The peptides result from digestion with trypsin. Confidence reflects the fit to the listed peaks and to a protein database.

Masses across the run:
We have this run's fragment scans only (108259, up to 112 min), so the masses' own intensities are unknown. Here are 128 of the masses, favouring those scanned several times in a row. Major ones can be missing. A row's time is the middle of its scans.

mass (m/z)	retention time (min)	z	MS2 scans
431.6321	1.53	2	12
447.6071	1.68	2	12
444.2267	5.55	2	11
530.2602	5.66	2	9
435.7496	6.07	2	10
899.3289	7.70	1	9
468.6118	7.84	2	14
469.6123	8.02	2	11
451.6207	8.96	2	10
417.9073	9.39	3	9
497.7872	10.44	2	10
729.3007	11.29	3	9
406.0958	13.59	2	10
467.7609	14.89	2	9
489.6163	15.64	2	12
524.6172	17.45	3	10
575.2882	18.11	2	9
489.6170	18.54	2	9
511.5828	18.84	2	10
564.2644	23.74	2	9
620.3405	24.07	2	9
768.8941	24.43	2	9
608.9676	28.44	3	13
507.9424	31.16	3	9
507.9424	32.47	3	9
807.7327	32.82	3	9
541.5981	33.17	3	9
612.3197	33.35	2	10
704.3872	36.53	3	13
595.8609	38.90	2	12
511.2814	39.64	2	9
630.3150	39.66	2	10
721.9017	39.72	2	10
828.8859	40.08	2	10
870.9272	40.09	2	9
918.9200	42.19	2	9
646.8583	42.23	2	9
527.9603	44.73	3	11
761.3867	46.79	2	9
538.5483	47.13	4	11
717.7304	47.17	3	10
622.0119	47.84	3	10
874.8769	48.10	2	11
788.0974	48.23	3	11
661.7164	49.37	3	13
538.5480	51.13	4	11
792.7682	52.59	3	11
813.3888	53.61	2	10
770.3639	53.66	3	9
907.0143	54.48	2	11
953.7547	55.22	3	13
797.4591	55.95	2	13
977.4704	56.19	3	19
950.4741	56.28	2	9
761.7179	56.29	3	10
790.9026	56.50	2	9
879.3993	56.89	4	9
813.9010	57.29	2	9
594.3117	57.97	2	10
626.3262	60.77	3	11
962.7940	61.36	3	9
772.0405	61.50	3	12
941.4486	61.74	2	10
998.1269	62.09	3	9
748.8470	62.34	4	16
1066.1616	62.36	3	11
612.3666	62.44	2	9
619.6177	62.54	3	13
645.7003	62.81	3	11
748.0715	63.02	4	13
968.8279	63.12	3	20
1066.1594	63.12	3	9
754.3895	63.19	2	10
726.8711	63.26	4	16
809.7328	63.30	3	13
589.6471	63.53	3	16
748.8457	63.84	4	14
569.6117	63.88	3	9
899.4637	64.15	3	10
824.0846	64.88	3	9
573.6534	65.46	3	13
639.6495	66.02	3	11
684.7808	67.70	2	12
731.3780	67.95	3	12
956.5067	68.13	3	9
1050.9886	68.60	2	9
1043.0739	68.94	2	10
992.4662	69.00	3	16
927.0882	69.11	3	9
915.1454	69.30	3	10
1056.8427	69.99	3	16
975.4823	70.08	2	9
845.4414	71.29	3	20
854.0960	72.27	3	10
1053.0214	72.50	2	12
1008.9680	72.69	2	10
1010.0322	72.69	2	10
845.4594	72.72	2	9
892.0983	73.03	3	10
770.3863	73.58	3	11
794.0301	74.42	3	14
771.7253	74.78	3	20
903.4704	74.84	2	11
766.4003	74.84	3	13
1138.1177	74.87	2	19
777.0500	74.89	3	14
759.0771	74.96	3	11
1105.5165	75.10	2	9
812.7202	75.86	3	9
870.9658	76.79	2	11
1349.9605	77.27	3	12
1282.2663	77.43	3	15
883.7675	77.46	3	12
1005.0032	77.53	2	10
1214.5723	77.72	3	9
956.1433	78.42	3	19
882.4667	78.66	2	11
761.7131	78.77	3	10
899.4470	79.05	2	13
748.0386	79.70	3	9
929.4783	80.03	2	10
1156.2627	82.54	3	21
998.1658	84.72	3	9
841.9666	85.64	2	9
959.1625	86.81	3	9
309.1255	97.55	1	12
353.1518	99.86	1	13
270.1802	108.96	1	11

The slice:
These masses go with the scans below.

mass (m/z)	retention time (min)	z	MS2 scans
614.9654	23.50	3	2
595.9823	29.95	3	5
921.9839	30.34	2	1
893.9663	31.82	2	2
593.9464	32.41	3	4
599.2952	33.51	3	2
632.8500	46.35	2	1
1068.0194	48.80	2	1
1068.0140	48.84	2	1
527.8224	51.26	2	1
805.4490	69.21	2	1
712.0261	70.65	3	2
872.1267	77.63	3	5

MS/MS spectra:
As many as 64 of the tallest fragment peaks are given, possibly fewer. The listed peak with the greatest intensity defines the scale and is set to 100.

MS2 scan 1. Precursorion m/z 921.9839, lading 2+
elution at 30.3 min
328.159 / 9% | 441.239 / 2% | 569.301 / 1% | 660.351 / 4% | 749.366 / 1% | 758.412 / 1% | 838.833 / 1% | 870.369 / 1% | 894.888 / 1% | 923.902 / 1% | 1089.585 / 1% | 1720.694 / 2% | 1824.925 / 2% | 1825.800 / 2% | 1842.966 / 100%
Peptide: [Carbamidomethyl]-GNVIQANPGFKPSSEIK 40%
Peak labels:
328.159 / 9% = b3+ | 441.239 / 2% = b4+ | 569.301 / 1% = b5+ | 660.351 / 4% = y6+ | 749.366 / 1% = ? | 758.412 / 1% = y14++ | 838.833 / 1% = ? | 870.369 / 1% = ? | 894.888 / 1% = ? | 923.902 / 1% = ? | 1089.585 / 1% = y10+ | 1720.694 / 2% = ? | 1824.925 / 2% = ? | 1825.800 / 2% = ? | 1842.966 / 100% = p+

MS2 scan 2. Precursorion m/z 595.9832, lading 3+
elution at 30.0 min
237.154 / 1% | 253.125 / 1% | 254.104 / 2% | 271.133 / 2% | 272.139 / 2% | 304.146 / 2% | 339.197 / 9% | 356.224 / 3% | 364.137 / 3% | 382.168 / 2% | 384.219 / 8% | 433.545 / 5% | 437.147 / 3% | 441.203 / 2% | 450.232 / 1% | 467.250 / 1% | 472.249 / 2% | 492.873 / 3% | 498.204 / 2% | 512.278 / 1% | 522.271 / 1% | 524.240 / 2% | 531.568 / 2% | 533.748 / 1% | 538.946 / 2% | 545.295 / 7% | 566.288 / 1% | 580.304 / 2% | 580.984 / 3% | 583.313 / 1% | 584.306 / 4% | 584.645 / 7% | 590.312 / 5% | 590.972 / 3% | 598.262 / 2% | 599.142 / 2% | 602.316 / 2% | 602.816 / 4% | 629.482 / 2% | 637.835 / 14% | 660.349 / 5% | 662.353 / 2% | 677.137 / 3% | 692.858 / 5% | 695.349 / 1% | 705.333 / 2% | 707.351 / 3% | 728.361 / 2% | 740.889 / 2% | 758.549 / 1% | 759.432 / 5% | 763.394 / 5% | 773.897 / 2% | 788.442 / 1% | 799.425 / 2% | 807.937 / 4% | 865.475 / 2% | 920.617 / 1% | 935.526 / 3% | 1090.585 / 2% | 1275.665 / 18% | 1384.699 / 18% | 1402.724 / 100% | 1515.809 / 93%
Peptide: GNVIQANPGFKPSSEIK 99%
Peak labels:
237.154 / 1% = ? | 253.125 / 1% = b3-H2O+ | 254.104 / 2% = ? | 271.133 / 2% = b3+ | 272.139 / 2% = ? | 304.146 / 2% = ? | 339.197 / 9% = ? | 356.224 / 3% = a4+ | 364.137 / 3% = ? | 382.168 / 2% = ? | 384.219 / 8% = b4+ | 433.545 / 5% = ? | 437.147 / 3% = ? | 441.203 / 2% = ? | 450.232 / 1% = ? | 467.250 / 1% = ? | 472.249 / 2% = ? | 492.873 / 3% = ? | 498.204 / 2% = ? | 512.278 / 1% = b5+ | 522.271 / 1% = ? | 524.240 / 2% = ? | 531.568 / 2% = ? | 533.748 / 1% = ? | 538.946 / 2% = ? | 545.295 / 7% = y10++ | 566.288 / 1% = b6-NH3+ | 580.304 / 2% = ? | 580.984 / 3% = ? | 583.313 / 1% = b6+ | 584.306 / 4% = ? | 584.645 / 7% = ? | 590.312 / 5% = p-NH3+++ | 590.972 / 3% = ? | 598.262 / 2% = ? | 599.142 / 2% = ? | 602.316 / 2% = y11++ | 602.816 / 4% = ? | 629.482 / 2% = ? | 637.835 / 14% = y12++ | 660.349 / 5% = y6+ | 662.353 / 2% = ? | 677.137 / 3% = ? | 692.858 / 5% = y13-H2O++ | 695.349 / 1% = ? | 705.333 / 2% = ? | 707.351 / 3% = ? | 728.361 / 2% = ? | 740.889 / 2% = ? | 758.549 / 1% = ? | 759.432 / 5% = ? | 763.394 / 5% = ? | 773.897 / 2% = ? | 788.442 / 1% = y7+ | 799.425 / 2% = y15-NH3++ | 807.937 / 4% = y15++ | 865.475 / 2% = ? | 920.617 / 1% = ? | 935.526 / 3% = ? | 1090.585 / 2% = ? | 1275.665 / 18% = ? | 1384.699 / 18% = y13-H2O+ | 1402.724 / 100% = y13+ | 1515.809 / 93% = y14+

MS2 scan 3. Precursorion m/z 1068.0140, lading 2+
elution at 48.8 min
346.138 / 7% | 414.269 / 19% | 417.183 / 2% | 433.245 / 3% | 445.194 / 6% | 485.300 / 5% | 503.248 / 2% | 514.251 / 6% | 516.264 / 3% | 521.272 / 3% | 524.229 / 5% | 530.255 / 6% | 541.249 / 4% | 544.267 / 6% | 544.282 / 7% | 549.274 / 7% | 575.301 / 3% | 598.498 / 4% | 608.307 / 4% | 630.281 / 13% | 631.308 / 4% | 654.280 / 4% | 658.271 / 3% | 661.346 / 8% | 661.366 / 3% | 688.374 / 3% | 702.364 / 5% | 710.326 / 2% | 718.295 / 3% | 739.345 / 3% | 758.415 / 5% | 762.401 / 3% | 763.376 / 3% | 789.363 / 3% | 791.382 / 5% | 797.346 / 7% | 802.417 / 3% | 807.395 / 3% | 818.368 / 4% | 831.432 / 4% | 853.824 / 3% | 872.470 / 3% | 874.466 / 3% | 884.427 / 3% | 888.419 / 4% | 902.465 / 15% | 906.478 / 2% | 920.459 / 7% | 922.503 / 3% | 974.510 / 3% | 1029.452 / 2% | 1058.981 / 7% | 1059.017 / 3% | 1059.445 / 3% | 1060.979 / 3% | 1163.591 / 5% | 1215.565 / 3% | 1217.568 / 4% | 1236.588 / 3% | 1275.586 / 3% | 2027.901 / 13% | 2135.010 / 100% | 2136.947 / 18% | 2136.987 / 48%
Peptide: AELSFITSAPATSTQDPNER 60%
Peak labels:
346.138 / 7% = ? | 414.269 / 19% = ? | 417.183 / 2% = ? | 433.245 / 3% = ? | 445.194 / 6% = ? | 485.300 / 5% = ? | 503.248 / 2% = ? | 514.251 / 6% = ? | 516.264 / 3% = ? | 521.272 / 3% = ? | 524.229 / 5% = ? | 530.255 / 6% = b5-H2O+ | 541.249 / 4% = ? | 544.267 / 6% = ? | 544.282 / 7% = ? | 549.274 / 7% = ? | 575.301 / 3% = ? | 598.498 / 4% = ? | 608.307 / 4% = ? | 630.281 / 13% = y5+ | 631.308 / 4% = ? | 654.280 / 4% = ? | 658.271 / 3% = ? | 661.346 / 8% = b6+ | 661.366 / 3% = ? | 688.374 / 3% = ? | 702.364 / 5% = ? | 710.326 / 2% = ? | 718.295 / 3% = ? | 739.345 / 3% = ? | 758.415 / 5% = ? | 762.401 / 3% = b7+ | 763.376 / 3% = ? | 789.363 / 3% = ? | 791.382 / 5% = ? | 797.346 / 7% = ? | 802.417 / 3% = ? | 807.395 / 3% = ? | 818.368 / 4% = ? | 831.432 / 4% = b8-H2O+ | 853.824 / 3% = ? | 872.470 / 3% = ? | 874.466 / 3% = ? | 884.427 / 3% = ? | 888.419 / 4% = ? | 902.465 / 15% = b9-H2O+ | 906.478 / 2% = ? | 920.459 / 7% = b9+ | 922.503 / 3% = ? | 974.510 / 3% = ? | 1029.452 / 2% = y9-H2O+ | 1058.981 / 7% = ? | 1059.017 / 3% = p-H2O++ | 1059.445 / 3% = ? | 1060.979 / 3% = ? | 1163.591 / 5% = ? | 1215.565 / 3% = y11+ | 1217.568 / 4% = ? | 1236.588 / 3% = ? | 1275.586 / 3% = ? | 2027.901 / 13% = ? | 2135.010 / 100% = p+ | 2136.947 / 18% = ? | 2136.987 / 48% = ?

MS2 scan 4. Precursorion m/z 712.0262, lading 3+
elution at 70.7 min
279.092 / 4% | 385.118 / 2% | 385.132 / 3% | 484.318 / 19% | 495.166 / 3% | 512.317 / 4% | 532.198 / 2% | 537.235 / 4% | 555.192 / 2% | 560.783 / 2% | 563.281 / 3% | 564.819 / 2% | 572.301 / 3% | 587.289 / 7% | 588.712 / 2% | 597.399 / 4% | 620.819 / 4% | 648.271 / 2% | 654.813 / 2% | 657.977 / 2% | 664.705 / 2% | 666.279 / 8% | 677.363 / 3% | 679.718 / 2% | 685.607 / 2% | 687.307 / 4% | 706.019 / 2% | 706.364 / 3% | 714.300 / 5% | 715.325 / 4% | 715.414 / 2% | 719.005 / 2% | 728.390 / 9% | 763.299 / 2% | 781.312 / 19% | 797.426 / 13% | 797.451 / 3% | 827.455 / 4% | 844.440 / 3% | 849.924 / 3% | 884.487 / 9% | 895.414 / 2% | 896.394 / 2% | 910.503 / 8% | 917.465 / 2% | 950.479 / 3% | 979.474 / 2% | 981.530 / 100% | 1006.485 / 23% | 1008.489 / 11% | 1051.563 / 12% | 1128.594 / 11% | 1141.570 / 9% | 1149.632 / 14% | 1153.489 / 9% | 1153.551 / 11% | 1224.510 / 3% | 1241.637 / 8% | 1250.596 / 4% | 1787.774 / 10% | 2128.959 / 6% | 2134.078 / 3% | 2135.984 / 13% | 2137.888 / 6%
Peptide: RELLSEYDFPGDDIPVIR 90%
Peak labels:
279.092 / 4% = ? | 385.118 / 2% = ? | 385.132 / 3% = internal PGDD | 484.318 / 19% = y4+ | 495.166 / 3% = internal SEYD | 512.317 / 4% = b4+ | 532.198 / 2% = ? | 537.235 / 4% = ? | 555.192 / 2% = ? | 560.783 / 2% = ? | 563.281 / 3% = ? | 564.819 / 2% = ? | 572.301 / 3% = ? | 587.289 / 7% = ? | 588.712 / 2% = ? | 597.399 / 4% = y5+ | 620.819 / 4% = ? | 648.271 / 2% = ? | 654.813 / 2% = ? | 657.977 / 2% = ? | 664.705 / 2% = ? | 666.279 / 8% = ? | 677.363 / 3% = ? | 679.718 / 2% = ? | 685.607 / 2% = ? | 687.307 / 4% = ? | 706.019 / 2% = p-H2O+++ | 706.364 / 3% = p-NH3+++ | 714.300 / 5% = ? | 715.325 / 4% = ? | 715.414 / 2% = ? | 719.005 / 2% = ? | 728.390 / 9% = b6+ | 763.299 / 2% = ? | 781.312 / 19% = ? | 797.426 / 13% = ? | 797.451 / 3% = ? | 827.455 / 4% = y7+ | 844.440 / 3% = ? | 849.924 / 3% = ? | 884.487 / 9% = y8+ | 895.414 / 2% = ? | 896.394 / 2% = ? | 910.503 / 8% = ? | 917.465 / 2% = ? | 950.479 / 3% = ? | 979.474 / 2% = ? | 981.530 / 100% = y9+ | 1006.485 / 23% = b8+ | 1008.489 / 11% = ? | 1051.563 / 12% = ? | 1128.594 / 11% = y10+ | 1141.570 / 9% = ? | 1149.632 / 14% = ? | 1153.489 / 9% = ? | 1153.551 / 11% = b9+ | 1224.510 / 3% = ? | 1241.637 / 8% = ? | 1250.596 / 4% = b10+ | 1787.774 / 10% = ? | 2128.959 / 6% = ? | 2134.078 / 3% = p+ | 2135.984 / 13% = ? | 2137.888 / 6% = ?

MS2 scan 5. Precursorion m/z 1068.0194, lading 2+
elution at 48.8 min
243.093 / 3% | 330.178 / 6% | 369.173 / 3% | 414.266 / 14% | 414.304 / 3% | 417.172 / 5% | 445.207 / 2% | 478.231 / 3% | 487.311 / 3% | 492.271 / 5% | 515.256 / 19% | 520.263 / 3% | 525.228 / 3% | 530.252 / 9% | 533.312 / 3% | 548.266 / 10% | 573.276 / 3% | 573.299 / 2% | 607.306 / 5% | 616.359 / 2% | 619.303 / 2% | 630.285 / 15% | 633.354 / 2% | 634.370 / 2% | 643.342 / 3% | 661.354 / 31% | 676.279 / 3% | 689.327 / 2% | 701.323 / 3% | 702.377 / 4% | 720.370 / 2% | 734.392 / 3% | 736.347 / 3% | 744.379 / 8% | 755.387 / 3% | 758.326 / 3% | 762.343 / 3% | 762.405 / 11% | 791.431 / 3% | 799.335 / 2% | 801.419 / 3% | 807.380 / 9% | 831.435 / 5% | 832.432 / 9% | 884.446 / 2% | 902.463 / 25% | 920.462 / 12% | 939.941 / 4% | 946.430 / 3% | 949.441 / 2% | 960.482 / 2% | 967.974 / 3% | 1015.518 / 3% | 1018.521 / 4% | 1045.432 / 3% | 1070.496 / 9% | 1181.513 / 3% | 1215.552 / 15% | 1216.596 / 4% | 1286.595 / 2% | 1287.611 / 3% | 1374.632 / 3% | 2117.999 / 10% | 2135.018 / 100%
Peptide: AELSFITSAPATSTQDPNER 90%
Peak labels:
243.093 / 3% = ? | 330.178 / 6% = ? | 369.173 / 3% = ? | 414.266 / 14% = ? | 414.304 / 3% = ? | 417.172 / 5% = ? | 445.207 / 2% = ? | 478.231 / 3% = ? | 487.311 / 3% = ? | 492.271 / 5% = ? | 515.256 / 19% = y4+ | 520.263 / 3% = ? | 525.228 / 3% = ? | 530.252 / 9% = b5-H2O+ | 533.312 / 3% = ? | 548.266 / 10% = b5+ | 573.276 / 3% = ? | 573.299 / 2% = ? | 607.306 / 5% = ? | 616.359 / 2% = ? | 619.303 / 2% = ? | 630.285 / 15% = y5+ | 633.354 / 2% = ? | 634.370 / 2% = ? | 643.342 / 3% = b6-H2O+ | 661.354 / 31% = b6+ | 676.279 / 3% = ? | 689.327 / 2% = ? | 701.323 / 3% = ? | 702.377 / 4% = ? | 720.370 / 2% = ? | 734.392 / 3% = ? | 736.347 / 3% = ? | 744.379 / 8% = b7-H2O+ | 755.387 / 3% = ? | 758.326 / 3% = ? | 762.343 / 3% = ? | 762.405 / 11% = b7+ | 791.431 / 3% = ? | 799.335 / 2% = ? | 801.419 / 3% = ? | 807.380 / 9% = ? | 831.435 / 5% = b8-H2O+ | 832.432 / 9% = ? | 884.446 / 2% = ? | 902.463 / 25% = b9-H2O+ | 920.462 / 12% = b9+ | 939.941 / 4% = ? | 946.430 / 3% = y8+ | 949.441 / 2% = ? | 960.482 / 2% = ? | 967.974 / 3% = y18++ | 1015.518 / 3% = ? | 1018.521 / 4% = ? | 1045.432 / 3% = ? | 1070.496 / 9% = ? | 1181.513 / 3% = ? | 1215.552 / 15% = y11+ | 1216.596 / 4% = ? | 1286.595 / 2% = y12+ | 1287.611 / 3% = ? | 1374.632 / 3% = ? | 2117.999 / 10% = ? | 2135.018 / 100% = p+

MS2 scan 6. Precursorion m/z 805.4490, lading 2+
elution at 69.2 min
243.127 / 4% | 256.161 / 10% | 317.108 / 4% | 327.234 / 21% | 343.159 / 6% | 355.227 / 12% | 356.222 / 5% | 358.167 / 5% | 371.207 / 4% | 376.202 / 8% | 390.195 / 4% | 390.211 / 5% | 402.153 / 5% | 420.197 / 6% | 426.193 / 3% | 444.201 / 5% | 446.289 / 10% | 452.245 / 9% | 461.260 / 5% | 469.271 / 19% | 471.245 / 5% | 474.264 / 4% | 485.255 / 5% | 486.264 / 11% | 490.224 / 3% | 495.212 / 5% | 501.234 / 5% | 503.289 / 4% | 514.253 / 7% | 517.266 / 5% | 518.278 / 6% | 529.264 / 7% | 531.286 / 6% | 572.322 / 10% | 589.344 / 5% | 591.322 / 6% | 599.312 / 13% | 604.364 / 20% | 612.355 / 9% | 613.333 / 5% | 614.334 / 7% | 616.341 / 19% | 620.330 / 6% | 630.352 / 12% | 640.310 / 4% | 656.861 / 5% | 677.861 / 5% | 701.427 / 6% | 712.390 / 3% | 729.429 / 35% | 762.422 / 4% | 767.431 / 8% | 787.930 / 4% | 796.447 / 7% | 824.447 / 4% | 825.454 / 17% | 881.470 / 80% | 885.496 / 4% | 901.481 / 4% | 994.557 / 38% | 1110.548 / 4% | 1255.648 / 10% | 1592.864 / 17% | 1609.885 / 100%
Peptide: VVGVNFIGGYSALVSK 99%
Peak labels:
243.127 / 4% = ? | 256.161 / 10% = b3+ | 317.108 / 4% = ? | 327.234 / 21% = a4+ | 343.159 / 6% = ? | 355.227 / 12% = b4+ | 356.222 / 5% = ? | 358.167 / 5% = ? | 371.207 / 4% = ? | 376.202 / 8% = ? | 390.195 / 4% = ? | 390.211 / 5% = ? | 402.153 / 5% = ? | 420.197 / 6% = ? | 426.193 / 3% = ? | 444.201 / 5% = ? | 446.289 / 10% = y4+ | 452.245 / 9% = b5-NH3+ | 461.260 / 5% = ? | 469.271 / 19% = b5+ | 471.245 / 5% = ? | 474.264 / 4% = ? | 485.255 / 5% = ? | 486.264 / 11% = ? | 490.224 / 3% = ? | 495.212 / 5% = ? | 501.234 / 5% = ? | 503.289 / 4% = ? | 514.253 / 7% = ? | 517.266 / 5% = ? | 518.278 / 6% = ? | 529.264 / 7% = ? | 531.286 / 6% = ? | 572.322 / 10% = ? | 589.344 / 5% = ? | 591.322 / 6% = ? | 599.312 / 13% = b6-NH3+ | 604.364 / 20% = y6+ | 612.355 / 9% = ? | 613.333 / 5% = ? | 614.334 / 7% = ? | 616.341 / 19% = b6+ | 620.330 / 6% = ? | 630.352 / 12% = ? | 640.310 / 4% = ? | 656.861 / 5% = ? | 677.861 / 5% = y13++ | 701.427 / 6% = a7+ | 712.390 / 3% = b7-NH3+ | 729.429 / 35% = b7+ | 762.422 / 4% = ? | 767.431 / 8% = y7+ | 787.930 / 4% = ? | 796.447 / 7% = p-H2O++ | 824.447 / 4% = y8+ | 825.454 / 17% = b9-H2O+ | 881.470 / 80% = y9+ | 885.496 / 4% = ? | 901.481 / 4% = ? | 994.557 / 38% = y10+ | 1110.548 / 4% = ? | 1255.648 / 10% = y12+ | 1592.864 / 17% = ? | 1609.885 / 100% = p+

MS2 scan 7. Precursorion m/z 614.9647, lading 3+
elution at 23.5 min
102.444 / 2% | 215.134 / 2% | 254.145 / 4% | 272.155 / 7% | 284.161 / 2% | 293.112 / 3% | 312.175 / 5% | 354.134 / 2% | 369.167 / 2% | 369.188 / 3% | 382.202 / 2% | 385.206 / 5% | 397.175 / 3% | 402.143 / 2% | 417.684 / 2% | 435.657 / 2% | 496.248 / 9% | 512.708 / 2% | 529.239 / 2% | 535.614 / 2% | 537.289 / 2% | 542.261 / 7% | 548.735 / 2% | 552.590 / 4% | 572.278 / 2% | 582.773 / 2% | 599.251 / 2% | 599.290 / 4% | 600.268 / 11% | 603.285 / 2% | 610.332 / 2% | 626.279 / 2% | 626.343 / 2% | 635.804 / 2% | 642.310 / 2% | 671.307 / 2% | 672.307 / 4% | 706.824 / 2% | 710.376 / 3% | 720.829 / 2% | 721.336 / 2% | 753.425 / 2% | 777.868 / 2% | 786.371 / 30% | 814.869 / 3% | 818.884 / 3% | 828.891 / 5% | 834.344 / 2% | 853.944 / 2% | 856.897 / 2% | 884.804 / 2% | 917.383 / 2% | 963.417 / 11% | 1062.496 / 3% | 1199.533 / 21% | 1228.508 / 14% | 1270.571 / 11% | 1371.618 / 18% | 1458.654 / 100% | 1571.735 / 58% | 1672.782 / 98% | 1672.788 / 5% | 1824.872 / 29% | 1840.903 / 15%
Peptide: GITISTAHVEYETEHR 99%
Peak labels:
102.444 / 2% = ? | 215.134 / 2% = ? | 254.145 / 4% = b3-H2O+ | 272.155 / 7% = b3+ | 284.161 / 2% = ? | 293.112 / 3% = internal EY | 312.175 / 5% = y2+ | 354.134 / 2% = ? | 369.167 / 2% = ? | 369.188 / 3% = ? | 382.202 / 2% = b8-H2O++ | 385.206 / 5% = ? | 397.175 / 3% = ? | 402.143 / 2% = ? | 417.684 / 2% = y6++ | 435.657 / 2% = ? | 496.248 / 9% = ? | 512.708 / 2% = ? | 529.239 / 2% = internal HVEY | 535.614 / 2% = ? | 537.289 / 2% = ? | 542.261 / 7% = y4+ | 548.735 / 2% = ? | 552.590 / 4% = ? | 572.278 / 2% = ? | 582.773 / 2% = ? | 599.251 / 2% = ? | 599.290 / 4% = ? | 600.268 / 11% = y9++ | 603.285 / 2% = ? | 610.332 / 2% = ? | 626.279 / 2% = ? | 626.343 / 2% = b7-H2O+ | 635.804 / 2% = ? | 642.310 / 2% = b12-H2O++ | 671.307 / 2% = y5+ | 672.307 / 4% = ? | 706.824 / 2% = ? | 710.376 / 3% = ? | 720.829 / 2% = y12-H2O++ | 721.336 / 2% = y12-H2O++ isotope | 753.425 / 2% = ? | 777.868 / 2% = y13-NH3++ | 786.371 / 30% = y13++ | 814.869 / 3% = ? | 818.884 / 3% = ? | 828.891 / 5% = ? | 834.344 / 2% = ? | 853.944 / 2% = ? | 856.897 / 2% = ? | 884.804 / 2% = ? | 917.383 / 2% = ? | 963.417 / 11% = y7+ | 1062.496 / 3% = y8+ | 1199.533 / 21% = y9+ | 1228.508 / 14% = ? | 1270.571 / 11% = y10+ | 1371.618 / 18% = y11+ | 1458.654 / 100% = y12+ | 1571.735 / 58% = y13+ | 1672.782 / 98% = ? | 1672.788 / 5% = y14+ | 1824.872 / 29% = ? | 1840.903 / 15% = ?

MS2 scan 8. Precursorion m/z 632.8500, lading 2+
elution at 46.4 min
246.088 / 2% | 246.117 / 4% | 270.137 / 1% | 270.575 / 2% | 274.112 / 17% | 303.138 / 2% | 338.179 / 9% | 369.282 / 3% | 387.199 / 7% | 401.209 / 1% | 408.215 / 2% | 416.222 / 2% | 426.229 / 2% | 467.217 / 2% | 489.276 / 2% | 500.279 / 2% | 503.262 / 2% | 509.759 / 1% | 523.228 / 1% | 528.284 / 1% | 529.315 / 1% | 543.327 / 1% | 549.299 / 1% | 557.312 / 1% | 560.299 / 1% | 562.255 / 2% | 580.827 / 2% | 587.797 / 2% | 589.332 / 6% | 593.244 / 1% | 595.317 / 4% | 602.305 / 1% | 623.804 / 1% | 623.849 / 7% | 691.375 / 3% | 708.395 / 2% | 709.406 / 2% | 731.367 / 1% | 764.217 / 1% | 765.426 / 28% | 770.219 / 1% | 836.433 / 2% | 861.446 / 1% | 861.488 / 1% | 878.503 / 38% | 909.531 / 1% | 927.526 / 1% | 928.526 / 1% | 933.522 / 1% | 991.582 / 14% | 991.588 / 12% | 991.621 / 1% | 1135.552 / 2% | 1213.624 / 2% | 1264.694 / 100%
Peptide: SWILGLKEYR 99%
Peak labels:
246.088 / 2% = ? | 246.117 / 4% = a2+ | 270.137 / 1% = ? | 270.575 / 2% = ? | 274.112 / 17% = b2+ | 303.138 / 2% = ? | 338.179 / 9% = y2+ | 369.282 / 3% = ? | 387.199 / 7% = b3+ | 401.209 / 1% = ? | 408.215 / 2% = ? | 416.222 / 2% = ? | 426.229 / 2% = ? | 467.217 / 2% = y3+ | 489.276 / 2% = ? | 500.279 / 2% = b4+ | 503.262 / 2% = ? | 509.759 / 1% = ? | 523.228 / 1% = ? | 528.284 / 1% = ? | 529.315 / 1% = ? | 543.327 / 1% = ? | 549.299 / 1% = ? | 557.312 / 1% = b5+ | 560.299 / 1% = ? | 562.255 / 2% = ? | 580.827 / 2% = y9-NH3++ | 587.797 / 2% = ? | 589.332 / 6% = y9++ | 593.244 / 1% = ? | 595.317 / 4% = y4+ | 602.305 / 1% = ? | 623.804 / 1% = ? | 623.849 / 7% = p-H2O++ | 691.375 / 3% = y5-NH3+ | 708.395 / 2% = y5+ | 709.406 / 2% = ? | 731.367 / 1% = ? | 764.217 / 1% = ? | 765.426 / 28% = y6+ | 770.219 / 1% = ? | 836.433 / 2% = ? | 861.446 / 1% = ? | 861.488 / 1% = y7-NH3+ | 878.503 / 38% = y7+ | 909.531 / 1% = b8-H2O+ | 927.526 / 1% = b8+ | 928.526 / 1% = b8+ isotope | 933.522 / 1% = ? | 991.582 / 14% = ? | 991.588 / 12% = y8+ | 991.621 / 1% = ? | 1135.552 / 2% = ? | 1213.624 / 2% = ? | 1264.694 / 100% = p+

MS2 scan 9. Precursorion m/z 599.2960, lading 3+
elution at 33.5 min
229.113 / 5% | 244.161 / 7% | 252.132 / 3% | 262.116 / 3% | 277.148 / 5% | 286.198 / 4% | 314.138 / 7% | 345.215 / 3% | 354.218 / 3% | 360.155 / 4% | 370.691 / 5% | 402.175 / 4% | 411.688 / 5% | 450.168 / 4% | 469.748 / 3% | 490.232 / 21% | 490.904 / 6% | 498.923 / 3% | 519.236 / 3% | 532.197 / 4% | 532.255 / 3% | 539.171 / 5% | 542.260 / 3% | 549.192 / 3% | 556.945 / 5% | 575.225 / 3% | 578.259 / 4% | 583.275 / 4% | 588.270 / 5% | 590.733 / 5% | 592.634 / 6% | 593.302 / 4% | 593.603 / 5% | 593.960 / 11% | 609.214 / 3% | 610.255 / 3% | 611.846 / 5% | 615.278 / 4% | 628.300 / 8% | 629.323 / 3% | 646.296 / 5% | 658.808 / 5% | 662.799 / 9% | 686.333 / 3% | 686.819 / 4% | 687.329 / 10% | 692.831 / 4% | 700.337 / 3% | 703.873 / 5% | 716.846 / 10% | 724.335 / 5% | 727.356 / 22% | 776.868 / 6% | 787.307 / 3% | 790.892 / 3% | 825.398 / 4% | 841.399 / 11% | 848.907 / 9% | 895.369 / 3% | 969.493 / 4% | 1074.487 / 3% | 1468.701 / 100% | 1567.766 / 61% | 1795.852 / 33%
Peptide: VEVPESWKNPEADAPK 99%
Peak labels:
229.113 / 5% = b2+ | 244.161 / 7% = y2+ | 252.132 / 3% = ? | 262.116 / 3% = ? | 277.148 / 5% = ? | 286.198 / 4% = ? | 314.138 / 7% = ? | 345.215 / 3% = ? | 354.218 / 3% = ? | 360.155 / 4% = ? | 370.691 / 5% = ? | 402.175 / 4% = ? | 411.688 / 5% = ? | 450.168 / 4% = ? | 469.748 / 3% = ? | 490.232 / 21% = ? | 490.904 / 6% = ? | 498.923 / 3% = ? | 519.236 / 3% = ? | 532.197 / 4% = ? | 532.255 / 3% = ? | 539.171 / 5% = ? | 542.260 / 3% = ? | 549.192 / 3% = ? | 556.945 / 5% = ? | 575.225 / 3% = ? | 578.259 / 4% = ? | 583.275 / 4% = ? | 588.270 / 5% = ? | 590.733 / 5% = ? | 592.634 / 6% = ? | 593.302 / 4% = p-H2O+++ | 593.603 / 5% = ? | 593.960 / 11% = ? | 609.214 / 3% = ? | 610.255 / 3% = ? | 611.846 / 5% = ? | 615.278 / 4% = ? | 628.300 / 8% = internal PESWK | 629.323 / 3% = ? | 646.296 / 5% = ? | 658.808 / 5% = ? | 662.799 / 9% = ? | 686.333 / 3% = y12++ | 686.819 / 4% = ? | 687.329 / 10% = ? | 692.831 / 4% = ? | 700.337 / 3% = ? | 703.873 / 5% = ? | 716.846 / 10% = ? | 724.335 / 5% = ? | 727.356 / 22% = y7+ | 776.868 / 6% = b14++ | 787.307 / 3% = ? | 790.892 / 3% = ? | 825.398 / 4% = b15++ | 841.399 / 11% = y8+ | 848.907 / 9% = y15++ | 895.369 / 3% = ? | 969.493 / 4% = y9+ | 1074.487 / 3% = ? | 1468.701 / 100% = y13+ | 1567.766 / 61% = y14+ | 1795.852 / 33% = ?

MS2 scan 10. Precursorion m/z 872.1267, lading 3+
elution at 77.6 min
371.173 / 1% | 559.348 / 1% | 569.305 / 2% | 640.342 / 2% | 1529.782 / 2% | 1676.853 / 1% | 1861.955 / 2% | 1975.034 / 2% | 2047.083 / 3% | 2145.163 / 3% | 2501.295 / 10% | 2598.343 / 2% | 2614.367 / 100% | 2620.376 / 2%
Peptide: LPC[Carbamidomethyl]VVAINAFPTDTKAELDLVEAK 90%
Peak labels:
371.173 / 1% = b3+ | 559.348 / 1% = y5+ | 569.305 / 2% = b5+ | 640.342 / 2% = b6+ | 1529.782 / 2% = y14+ | 1676.853 / 1% = y15+ | 1861.955 / 2% = y17+ | 1975.034 / 2% = y18+ | 2047.083 / 3% = ? | 2145.163 / 3% = y20+ | 2501.295 / 10% = y23+ | 2598.343 / 2% = ? | 2614.367 / 100% = p+ | 2620.376 / 2% = ?

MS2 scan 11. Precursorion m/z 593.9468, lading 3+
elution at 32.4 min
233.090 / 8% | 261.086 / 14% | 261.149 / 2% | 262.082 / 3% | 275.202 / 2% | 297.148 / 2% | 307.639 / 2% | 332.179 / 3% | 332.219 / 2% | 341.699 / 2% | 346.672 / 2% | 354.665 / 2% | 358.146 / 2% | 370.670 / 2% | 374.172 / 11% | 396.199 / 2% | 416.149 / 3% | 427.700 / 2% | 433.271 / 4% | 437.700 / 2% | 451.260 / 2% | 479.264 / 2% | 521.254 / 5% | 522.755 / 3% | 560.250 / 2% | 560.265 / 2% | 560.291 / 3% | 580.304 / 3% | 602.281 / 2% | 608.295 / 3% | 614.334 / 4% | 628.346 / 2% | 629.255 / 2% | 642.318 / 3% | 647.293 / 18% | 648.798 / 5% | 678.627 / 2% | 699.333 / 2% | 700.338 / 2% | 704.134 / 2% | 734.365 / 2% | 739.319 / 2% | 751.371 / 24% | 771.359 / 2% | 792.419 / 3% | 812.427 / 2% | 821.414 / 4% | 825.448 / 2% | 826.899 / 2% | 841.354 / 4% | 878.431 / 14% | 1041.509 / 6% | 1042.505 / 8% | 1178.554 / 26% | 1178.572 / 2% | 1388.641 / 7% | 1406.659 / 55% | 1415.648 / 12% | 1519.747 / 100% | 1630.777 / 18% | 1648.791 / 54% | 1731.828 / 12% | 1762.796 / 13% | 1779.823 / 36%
Peptide: MEILDHYGIDC[Carbamidomethyl]TGKK 99%
Peak labels:
233.090 / 8% = a2+ | 261.086 / 14% = b2+ | 261.149 / 2% = ? | 262.082 / 3% = internal C[Carbamidomethyl]T | 275.202 / 2% = y2+ | 297.148 / 2% = ? | 307.639 / 2% = ? | 332.179 / 3% = ? | 332.219 / 2% = ? | 341.699 / 2% = ? | 346.672 / 2% = ? | 354.665 / 2% = y6++ | 358.146 / 2% = internal HYG | 370.670 / 2% = ? | 374.172 / 11% = b3+ | 396.199 / 2% = ? | 416.149 / 3% = ? | 427.700 / 2% = ? | 433.271 / 4% = y4+ | 437.700 / 2% = ? | 451.260 / 2% = ? | 479.264 / 2% = ? | 521.254 / 5% = y9++ | 522.755 / 3% = ? | 560.250 / 2% = ? | 560.265 / 2% = ? | 560.291 / 3% = ? | 580.304 / 3% = ? | 602.281 / 2% = b5+ | 608.295 / 3% = ? | 614.334 / 4% = ? | 628.346 / 2% = ? | 629.255 / 2% = ? | 642.318 / 3% = ? | 647.293 / 18% = y11++ | 648.798 / 5% = ? | 678.627 / 2% = ? | 699.333 / 2% = ? | 700.338 / 2% = ? | 704.134 / 2% = ? | 734.365 / 2% = ? | 739.319 / 2% = ? | 751.371 / 24% = y13-H2O++ | 771.359 / 2% = ? | 792.419 / 3% = ? | 812.427 / 2% = ? | 821.414 / 4% = y7+ | 825.448 / 2% = ? | 826.899 / 2% = ? | 841.354 / 4% = ? | 878.431 / 14% = y8+ | 1041.509 / 6% = y9+ | 1042.505 / 8% = ? | 1178.554 / 26% = y10+ | 1178.572 / 2% = ? | 1388.641 / 7% = y12-H2O+ | 1406.659 / 55% = y12+ | 1415.648 / 12% = ? | 1519.747 / 100% = y13+ | 1630.777 / 18% = y14-H2O+ | 1648.791 / 54% = y14+ | 1731.828 / 12% = ? | 1762.796 / 13% = ? | 1779.823 / 36% = p+

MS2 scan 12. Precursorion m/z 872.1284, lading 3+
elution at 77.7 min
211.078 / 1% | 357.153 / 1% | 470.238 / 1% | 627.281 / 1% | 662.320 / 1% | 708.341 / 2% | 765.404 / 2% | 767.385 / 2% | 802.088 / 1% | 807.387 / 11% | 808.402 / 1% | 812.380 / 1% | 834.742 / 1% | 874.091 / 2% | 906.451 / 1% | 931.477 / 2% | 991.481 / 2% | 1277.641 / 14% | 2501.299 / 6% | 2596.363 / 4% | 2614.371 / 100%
Peptide: LPC[Carbamidomethyl]VVAINAFPTDTKAELDLVEAK 60%
Peak labels:
211.078 / 1% = ? | 357.153 / 1% = ? | 470.238 / 1% = b4+ | 627.281 / 1% = ? | 662.320 / 1% = ? | 708.341 / 2% = ? | 765.404 / 2% = y14++ | 767.385 / 2% = ? | 802.088 / 1% = y22+++ | 807.387 / 11% = ? | 808.402 / 1% = ? | 812.380 / 1% = ? | 834.742 / 1% = ? | 874.091 / 2% = ? | 906.451 / 1% = ? | 931.477 / 2% = y17++ | 991.481 / 2% = ? | 1277.641 / 14% = ? | 2501.299 / 6% = y23+ | 2596.363 / 4% = ? | 2614.371 / 100% = p+

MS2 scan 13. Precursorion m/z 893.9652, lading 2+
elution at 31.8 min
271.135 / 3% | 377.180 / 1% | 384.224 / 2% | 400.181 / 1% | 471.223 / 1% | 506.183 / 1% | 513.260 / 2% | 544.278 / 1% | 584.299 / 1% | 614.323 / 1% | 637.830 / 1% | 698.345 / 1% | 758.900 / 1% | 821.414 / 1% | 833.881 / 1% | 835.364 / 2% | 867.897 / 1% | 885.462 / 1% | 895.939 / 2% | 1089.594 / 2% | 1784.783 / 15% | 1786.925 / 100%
Compared with scan 2, the neutral mass is about 0.99 Da heavier. The peaks in common include that scan's b3+, b4+ and y12++. Moved by the same mass: scan 2's b5+ to 513.260, b6+ to 584.299.
Peptide: GNVIQ[Deamidated]ANPGFKPSSEIK 90%
Peak labels:
271.135 / 3% = b3+ | 377.180 / 1% = ? | 384.224 / 2% = b4+ | 400.181 / 1% = ? | 471.223 / 1% = ? | 506.183 / 1% = ? | 513.260 / 2% = b5+ | 544.278 / 1% = ? | 584.299 / 1% = b6+ | 614.323 / 1% = ? | 637.830 / 1% = y12++ | 698.345 / 1% = b7+ | 758.900 / 1% = y14++ | 821.414 / 1% = ? | 833.881 / 1% = ? | 835.364 / 2% = ? | 867.897 / 1% = ? | 885.462 / 1% = p-NH3++ | 895.939 / 2% = ? | 1089.594 / 2% = y10+ | 1784.783 / 15% = ? | 1786.925 / 100% = p+

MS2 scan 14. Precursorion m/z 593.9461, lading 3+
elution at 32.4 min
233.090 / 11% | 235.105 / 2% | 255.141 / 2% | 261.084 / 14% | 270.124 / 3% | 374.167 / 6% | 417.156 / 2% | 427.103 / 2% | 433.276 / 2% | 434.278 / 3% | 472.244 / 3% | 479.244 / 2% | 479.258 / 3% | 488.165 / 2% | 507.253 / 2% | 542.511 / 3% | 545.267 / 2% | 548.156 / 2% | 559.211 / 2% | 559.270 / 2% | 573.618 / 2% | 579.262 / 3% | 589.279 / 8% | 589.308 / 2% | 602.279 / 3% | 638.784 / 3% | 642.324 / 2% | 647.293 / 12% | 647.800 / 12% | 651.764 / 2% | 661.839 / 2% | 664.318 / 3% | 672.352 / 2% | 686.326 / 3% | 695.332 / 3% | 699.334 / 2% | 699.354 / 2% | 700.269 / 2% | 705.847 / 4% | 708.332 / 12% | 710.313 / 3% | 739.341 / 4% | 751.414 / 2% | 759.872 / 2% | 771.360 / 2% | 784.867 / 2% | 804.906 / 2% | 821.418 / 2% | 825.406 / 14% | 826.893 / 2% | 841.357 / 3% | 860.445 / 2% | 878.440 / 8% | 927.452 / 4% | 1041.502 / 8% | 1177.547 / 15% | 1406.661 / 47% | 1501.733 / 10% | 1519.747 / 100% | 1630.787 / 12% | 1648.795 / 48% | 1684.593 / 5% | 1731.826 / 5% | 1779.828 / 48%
Same precursor as scan 11 and at about the same time. Shared peaks include scan 11's y4+, y7+, y8+, y9+, y11++, y12+, y13+ and y14+.
Peptide: MEILDHYGIDC[Carbamidomethyl]TGKK 99%
Peak labels:
233.090 / 11% = ? | 235.105 / 2% = ? | 255.141 / 2% = ? | 261.084 / 14% = ? | 270.124 / 3% = ? | 374.167 / 6% = b3+ | 417.156 / 2% = ? | 427.103 / 2% = ? | 433.276 / 2% = y4+ | 434.278 / 3% = ? | 472.244 / 3% = ? | 479.244 / 2% = ? | 479.258 / 3% = internal ILDH | 488.165 / 2% = ? | 507.253 / 2% = y13+++ | 542.511 / 3% = ? | 545.267 / 2% = ? | 548.156 / 2% = ? | 559.211 / 2% = ? | 559.270 / 2% = ? | 573.618 / 2% = ? | 579.262 / 3% = ? | 589.279 / 8% = ? | 589.308 / 2% = ? | 602.279 / 3% = b5+ | 638.784 / 3% = y11-NH3++ | 642.324 / 2% = ? | 647.293 / 12% = y11++ | 647.800 / 12% = y11++ isotope | 651.764 / 2% = ? | 661.839 / 2% = ? | 664.318 / 3% = ? | 672.352 / 2% = ? | 686.326 / 3% = ? | 695.332 / 3% = y12-NH3++ | 699.334 / 2% = ? | 699.354 / 2% = ? | 700.269 / 2% = ? | 705.847 / 4% = ? | 708.332 / 12% = y6+ | 710.313 / 3% = ? | 739.341 / 4% = b6+ | 751.414 / 2% = ? | 759.872 / 2% = ? | 771.360 / 2% = ? | 784.867 / 2% = ? | 804.906 / 2% = ? | 821.418 / 2% = y7+ | 825.406 / 14% = ? | 826.893 / 2% = ? | 841.357 / 3% = ? | 860.445 / 2% = ? | 878.440 / 8% = y8+ | 927.452 / 4% = ? | 1041.502 / 8% = y9+ | 1177.547 / 15% = ? | 1406.661 / 47% = y12+ | 1501.733 / 10% = y13-H2O+ | 1519.747 / 100% = y13+ | 1630.787 / 12% = y14-H2O+ | 1648.795 / 48% = y14+ | 1684.593 / 5% = ? | 1731.826 / 5% = ? | 1779.828 / 48% = p+

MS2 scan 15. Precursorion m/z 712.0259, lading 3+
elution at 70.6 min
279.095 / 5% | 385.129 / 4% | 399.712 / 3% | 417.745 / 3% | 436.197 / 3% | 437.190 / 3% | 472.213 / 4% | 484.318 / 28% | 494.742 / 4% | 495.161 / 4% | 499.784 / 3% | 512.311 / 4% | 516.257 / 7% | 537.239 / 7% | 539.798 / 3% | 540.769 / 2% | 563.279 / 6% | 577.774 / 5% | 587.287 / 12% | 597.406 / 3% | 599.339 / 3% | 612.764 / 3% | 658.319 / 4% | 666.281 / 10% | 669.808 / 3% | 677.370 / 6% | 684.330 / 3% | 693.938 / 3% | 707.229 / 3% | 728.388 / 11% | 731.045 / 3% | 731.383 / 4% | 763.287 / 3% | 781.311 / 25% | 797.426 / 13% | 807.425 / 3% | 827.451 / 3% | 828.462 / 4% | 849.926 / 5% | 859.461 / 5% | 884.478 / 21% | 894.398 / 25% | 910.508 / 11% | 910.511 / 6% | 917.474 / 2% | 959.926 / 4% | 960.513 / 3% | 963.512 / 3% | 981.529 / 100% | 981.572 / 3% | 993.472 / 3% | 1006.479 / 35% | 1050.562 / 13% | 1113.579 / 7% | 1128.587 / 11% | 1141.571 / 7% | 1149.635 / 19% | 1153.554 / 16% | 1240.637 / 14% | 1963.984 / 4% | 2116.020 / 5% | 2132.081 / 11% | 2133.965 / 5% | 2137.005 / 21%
The same precursor as scan 4 and at about the same time. Recurring here: scan 4's b8+, b9+, y4+, y5+, y7+, y8+, y9+ and y10+.
Peptide: RELLSEYDFPGDDIPVIR 90%
Peak labels:
279.095 / 5% = internal YD | 385.129 / 4% = ? | 399.712 / 3% = ? | 417.745 / 3% = ? | 436.197 / 3% = ? | 437.190 / 3% = ? | 472.213 / 4% = ? | 484.318 / 28% = y4+ | 494.742 / 4% = b8-H2O++ | 495.161 / 4% = ? | 499.784 / 3% = ? | 512.311 / 4% = b4+ | 516.257 / 7% = ? | 537.239 / 7% = ? | 539.798 / 3% = ? | 540.769 / 2% = ? | 563.279 / 6% = ? | 577.774 / 5% = ? | 587.287 / 12% = ? | 597.406 / 3% = y5+ | 599.339 / 3% = b5+ | 612.764 / 3% = ? | 658.319 / 4% = ? | 666.281 / 10% = ? | 669.808 / 3% = ? | 677.370 / 6% = ? | 684.330 / 3% = ? | 693.938 / 3% = ? | 707.229 / 3% = ? | 728.388 / 11% = b6+ | 731.045 / 3% = ? | 731.383 / 4% = ? | 763.287 / 3% = ? | 781.311 / 25% = ? | 797.426 / 13% = ? | 807.425 / 3% = ? | 827.451 / 3% = y7+ | 828.462 / 4% = ? | 849.926 / 5% = ? | 859.461 / 5% = ? | 884.478 / 21% = y8+ | 894.398 / 25% = ? | 910.508 / 11% = ? | 910.511 / 6% = ? | 917.474 / 2% = ? | 959.926 / 4% = ? | 960.513 / 3% = ? | 963.512 / 3% = y9-H2O+ | 981.529 / 100% = y9+ | 981.572 / 3% = ? | 993.472 / 3% = ? | 1006.479 / 35% = b8+ | 1050.562 / 13% = ? | 1113.579 / 7% = ? | 1128.587 / 11% = y10+ | 1141.571 / 7% = ? | 1149.635 / 19% = ? | 1153.554 / 16% = b9+ | 1240.637 / 14% = ? | 1963.984 / 4% = ? | 2116.020 / 5% = ? | 2132.081 / 11% = ? | 2133.965 / 5% = ? | 2137.005 / 21% = ?

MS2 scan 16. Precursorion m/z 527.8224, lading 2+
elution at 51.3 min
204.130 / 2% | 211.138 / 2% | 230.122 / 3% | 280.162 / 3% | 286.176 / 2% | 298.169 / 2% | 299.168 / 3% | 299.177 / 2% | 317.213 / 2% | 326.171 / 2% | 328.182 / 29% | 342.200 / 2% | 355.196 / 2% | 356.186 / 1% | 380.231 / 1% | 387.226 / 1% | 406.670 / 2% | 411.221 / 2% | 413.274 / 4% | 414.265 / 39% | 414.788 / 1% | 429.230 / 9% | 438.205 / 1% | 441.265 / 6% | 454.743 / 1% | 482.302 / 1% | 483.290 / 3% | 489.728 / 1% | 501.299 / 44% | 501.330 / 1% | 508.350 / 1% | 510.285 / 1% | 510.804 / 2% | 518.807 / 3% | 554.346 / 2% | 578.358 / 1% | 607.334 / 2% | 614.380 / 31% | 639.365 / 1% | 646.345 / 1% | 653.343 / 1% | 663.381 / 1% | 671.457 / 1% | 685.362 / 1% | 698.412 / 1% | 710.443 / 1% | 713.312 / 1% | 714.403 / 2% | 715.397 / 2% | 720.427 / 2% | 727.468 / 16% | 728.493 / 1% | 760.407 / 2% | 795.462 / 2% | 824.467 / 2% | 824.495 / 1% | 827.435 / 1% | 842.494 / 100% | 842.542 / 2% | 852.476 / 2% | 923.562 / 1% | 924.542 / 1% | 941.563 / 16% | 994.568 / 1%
Peptide: IVDLISPIGK 99%
Peak labels:
204.130 / 2% = y2+ | 211.138 / 2% = ? | 230.122 / 3% = ? | 280.162 / 3% = ? | 286.176 / 2% = ? | 298.169 / 2% = ? | 299.168 / 3% = ? | 299.177 / 2% = y6-NH3++ | 317.213 / 2% = y3+ | 326.171 / 2% = ? | 328.182 / 29% = b3+ | 342.200 / 2% = internal DLI | 355.196 / 2% = internal SPIG | 356.186 / 1% = ? | 380.231 / 1% = ? | 387.226 / 1% = ? | 406.670 / 2% = ? | 411.221 / 2% = ? | 413.274 / 4% = a4+ | 414.265 / 39% = y4+ | 414.788 / 1% = ? | 429.230 / 9% = internal DLIS | 438.205 / 1% = ? | 441.265 / 6% = b4+ | 454.743 / 1% = ? | 482.302 / 1% = ? | 483.290 / 3% = y5-H2O+ | 489.728 / 1% = ? | 501.299 / 44% = y5+ | 501.330 / 1% = ? | 508.350 / 1% = ? | 510.285 / 1% = ? | 510.804 / 2% = ? | 518.807 / 3% = ? | 554.346 / 2% = b5+ | 578.358 / 1% = ? | 607.334 / 2% = ? | 614.380 / 31% = y6+ | 639.365 / 1% = ? | 646.345 / 1% = ? | 653.343 / 1% = ? | 663.381 / 1% = ? | 671.457 / 1% = ? | 685.362 / 1% = ? | 698.412 / 1% = ? | 710.443 / 1% = y7-NH3+ | 713.312 / 1% = ? | 714.403 / 2% = ? | 715.397 / 2% = ? | 720.427 / 2% = b7-H2O+ | 727.468 / 16% = y7+ | 728.493 / 1% = ? | 760.407 / 2% = ? | 795.462 / 2% = ? | 824.467 / 2% = ? | 824.495 / 1% = y8-H2O+ | 827.435 / 1% = ? | 842.494 / 100% = y8+ | 842.542 / 2% = ? | 852.476 / 2% = ? | 923.562 / 1% = y9-H2O+ | 924.542 / 1% = y9-NH3+ | 941.563 / 16% = y9+ | 994.568 / 1% = ?

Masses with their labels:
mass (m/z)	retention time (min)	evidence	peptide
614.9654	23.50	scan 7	GITISTAHVEYETEHR
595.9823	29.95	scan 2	GNVIQANPGFKPSSEIK
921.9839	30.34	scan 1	[Carbamidomethyl]-GNVIQANPGFKPSSEIK (only a guess)
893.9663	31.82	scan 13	GNVIQ[Deamidated]ANPGFKPSSEIK
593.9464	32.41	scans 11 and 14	MEILDHYGIDC[Carbamidomethyl]TGKK
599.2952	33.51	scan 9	VEVPESWKNPEADAPK
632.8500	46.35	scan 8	SWILGLKEYR
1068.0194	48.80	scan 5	AELSFITSAPATSTQDPNER
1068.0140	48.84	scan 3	AELSFITSAPATSTQDPNER (uncertain)
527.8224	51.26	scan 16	IVDLISPIGK
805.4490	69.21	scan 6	VVGVNFIGGYSALVSK
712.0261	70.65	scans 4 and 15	RELLSEYDFPGDDIPVIR
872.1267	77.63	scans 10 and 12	LPC[Carbamidomethyl]VVAINAFPTDTKAELDLVEAK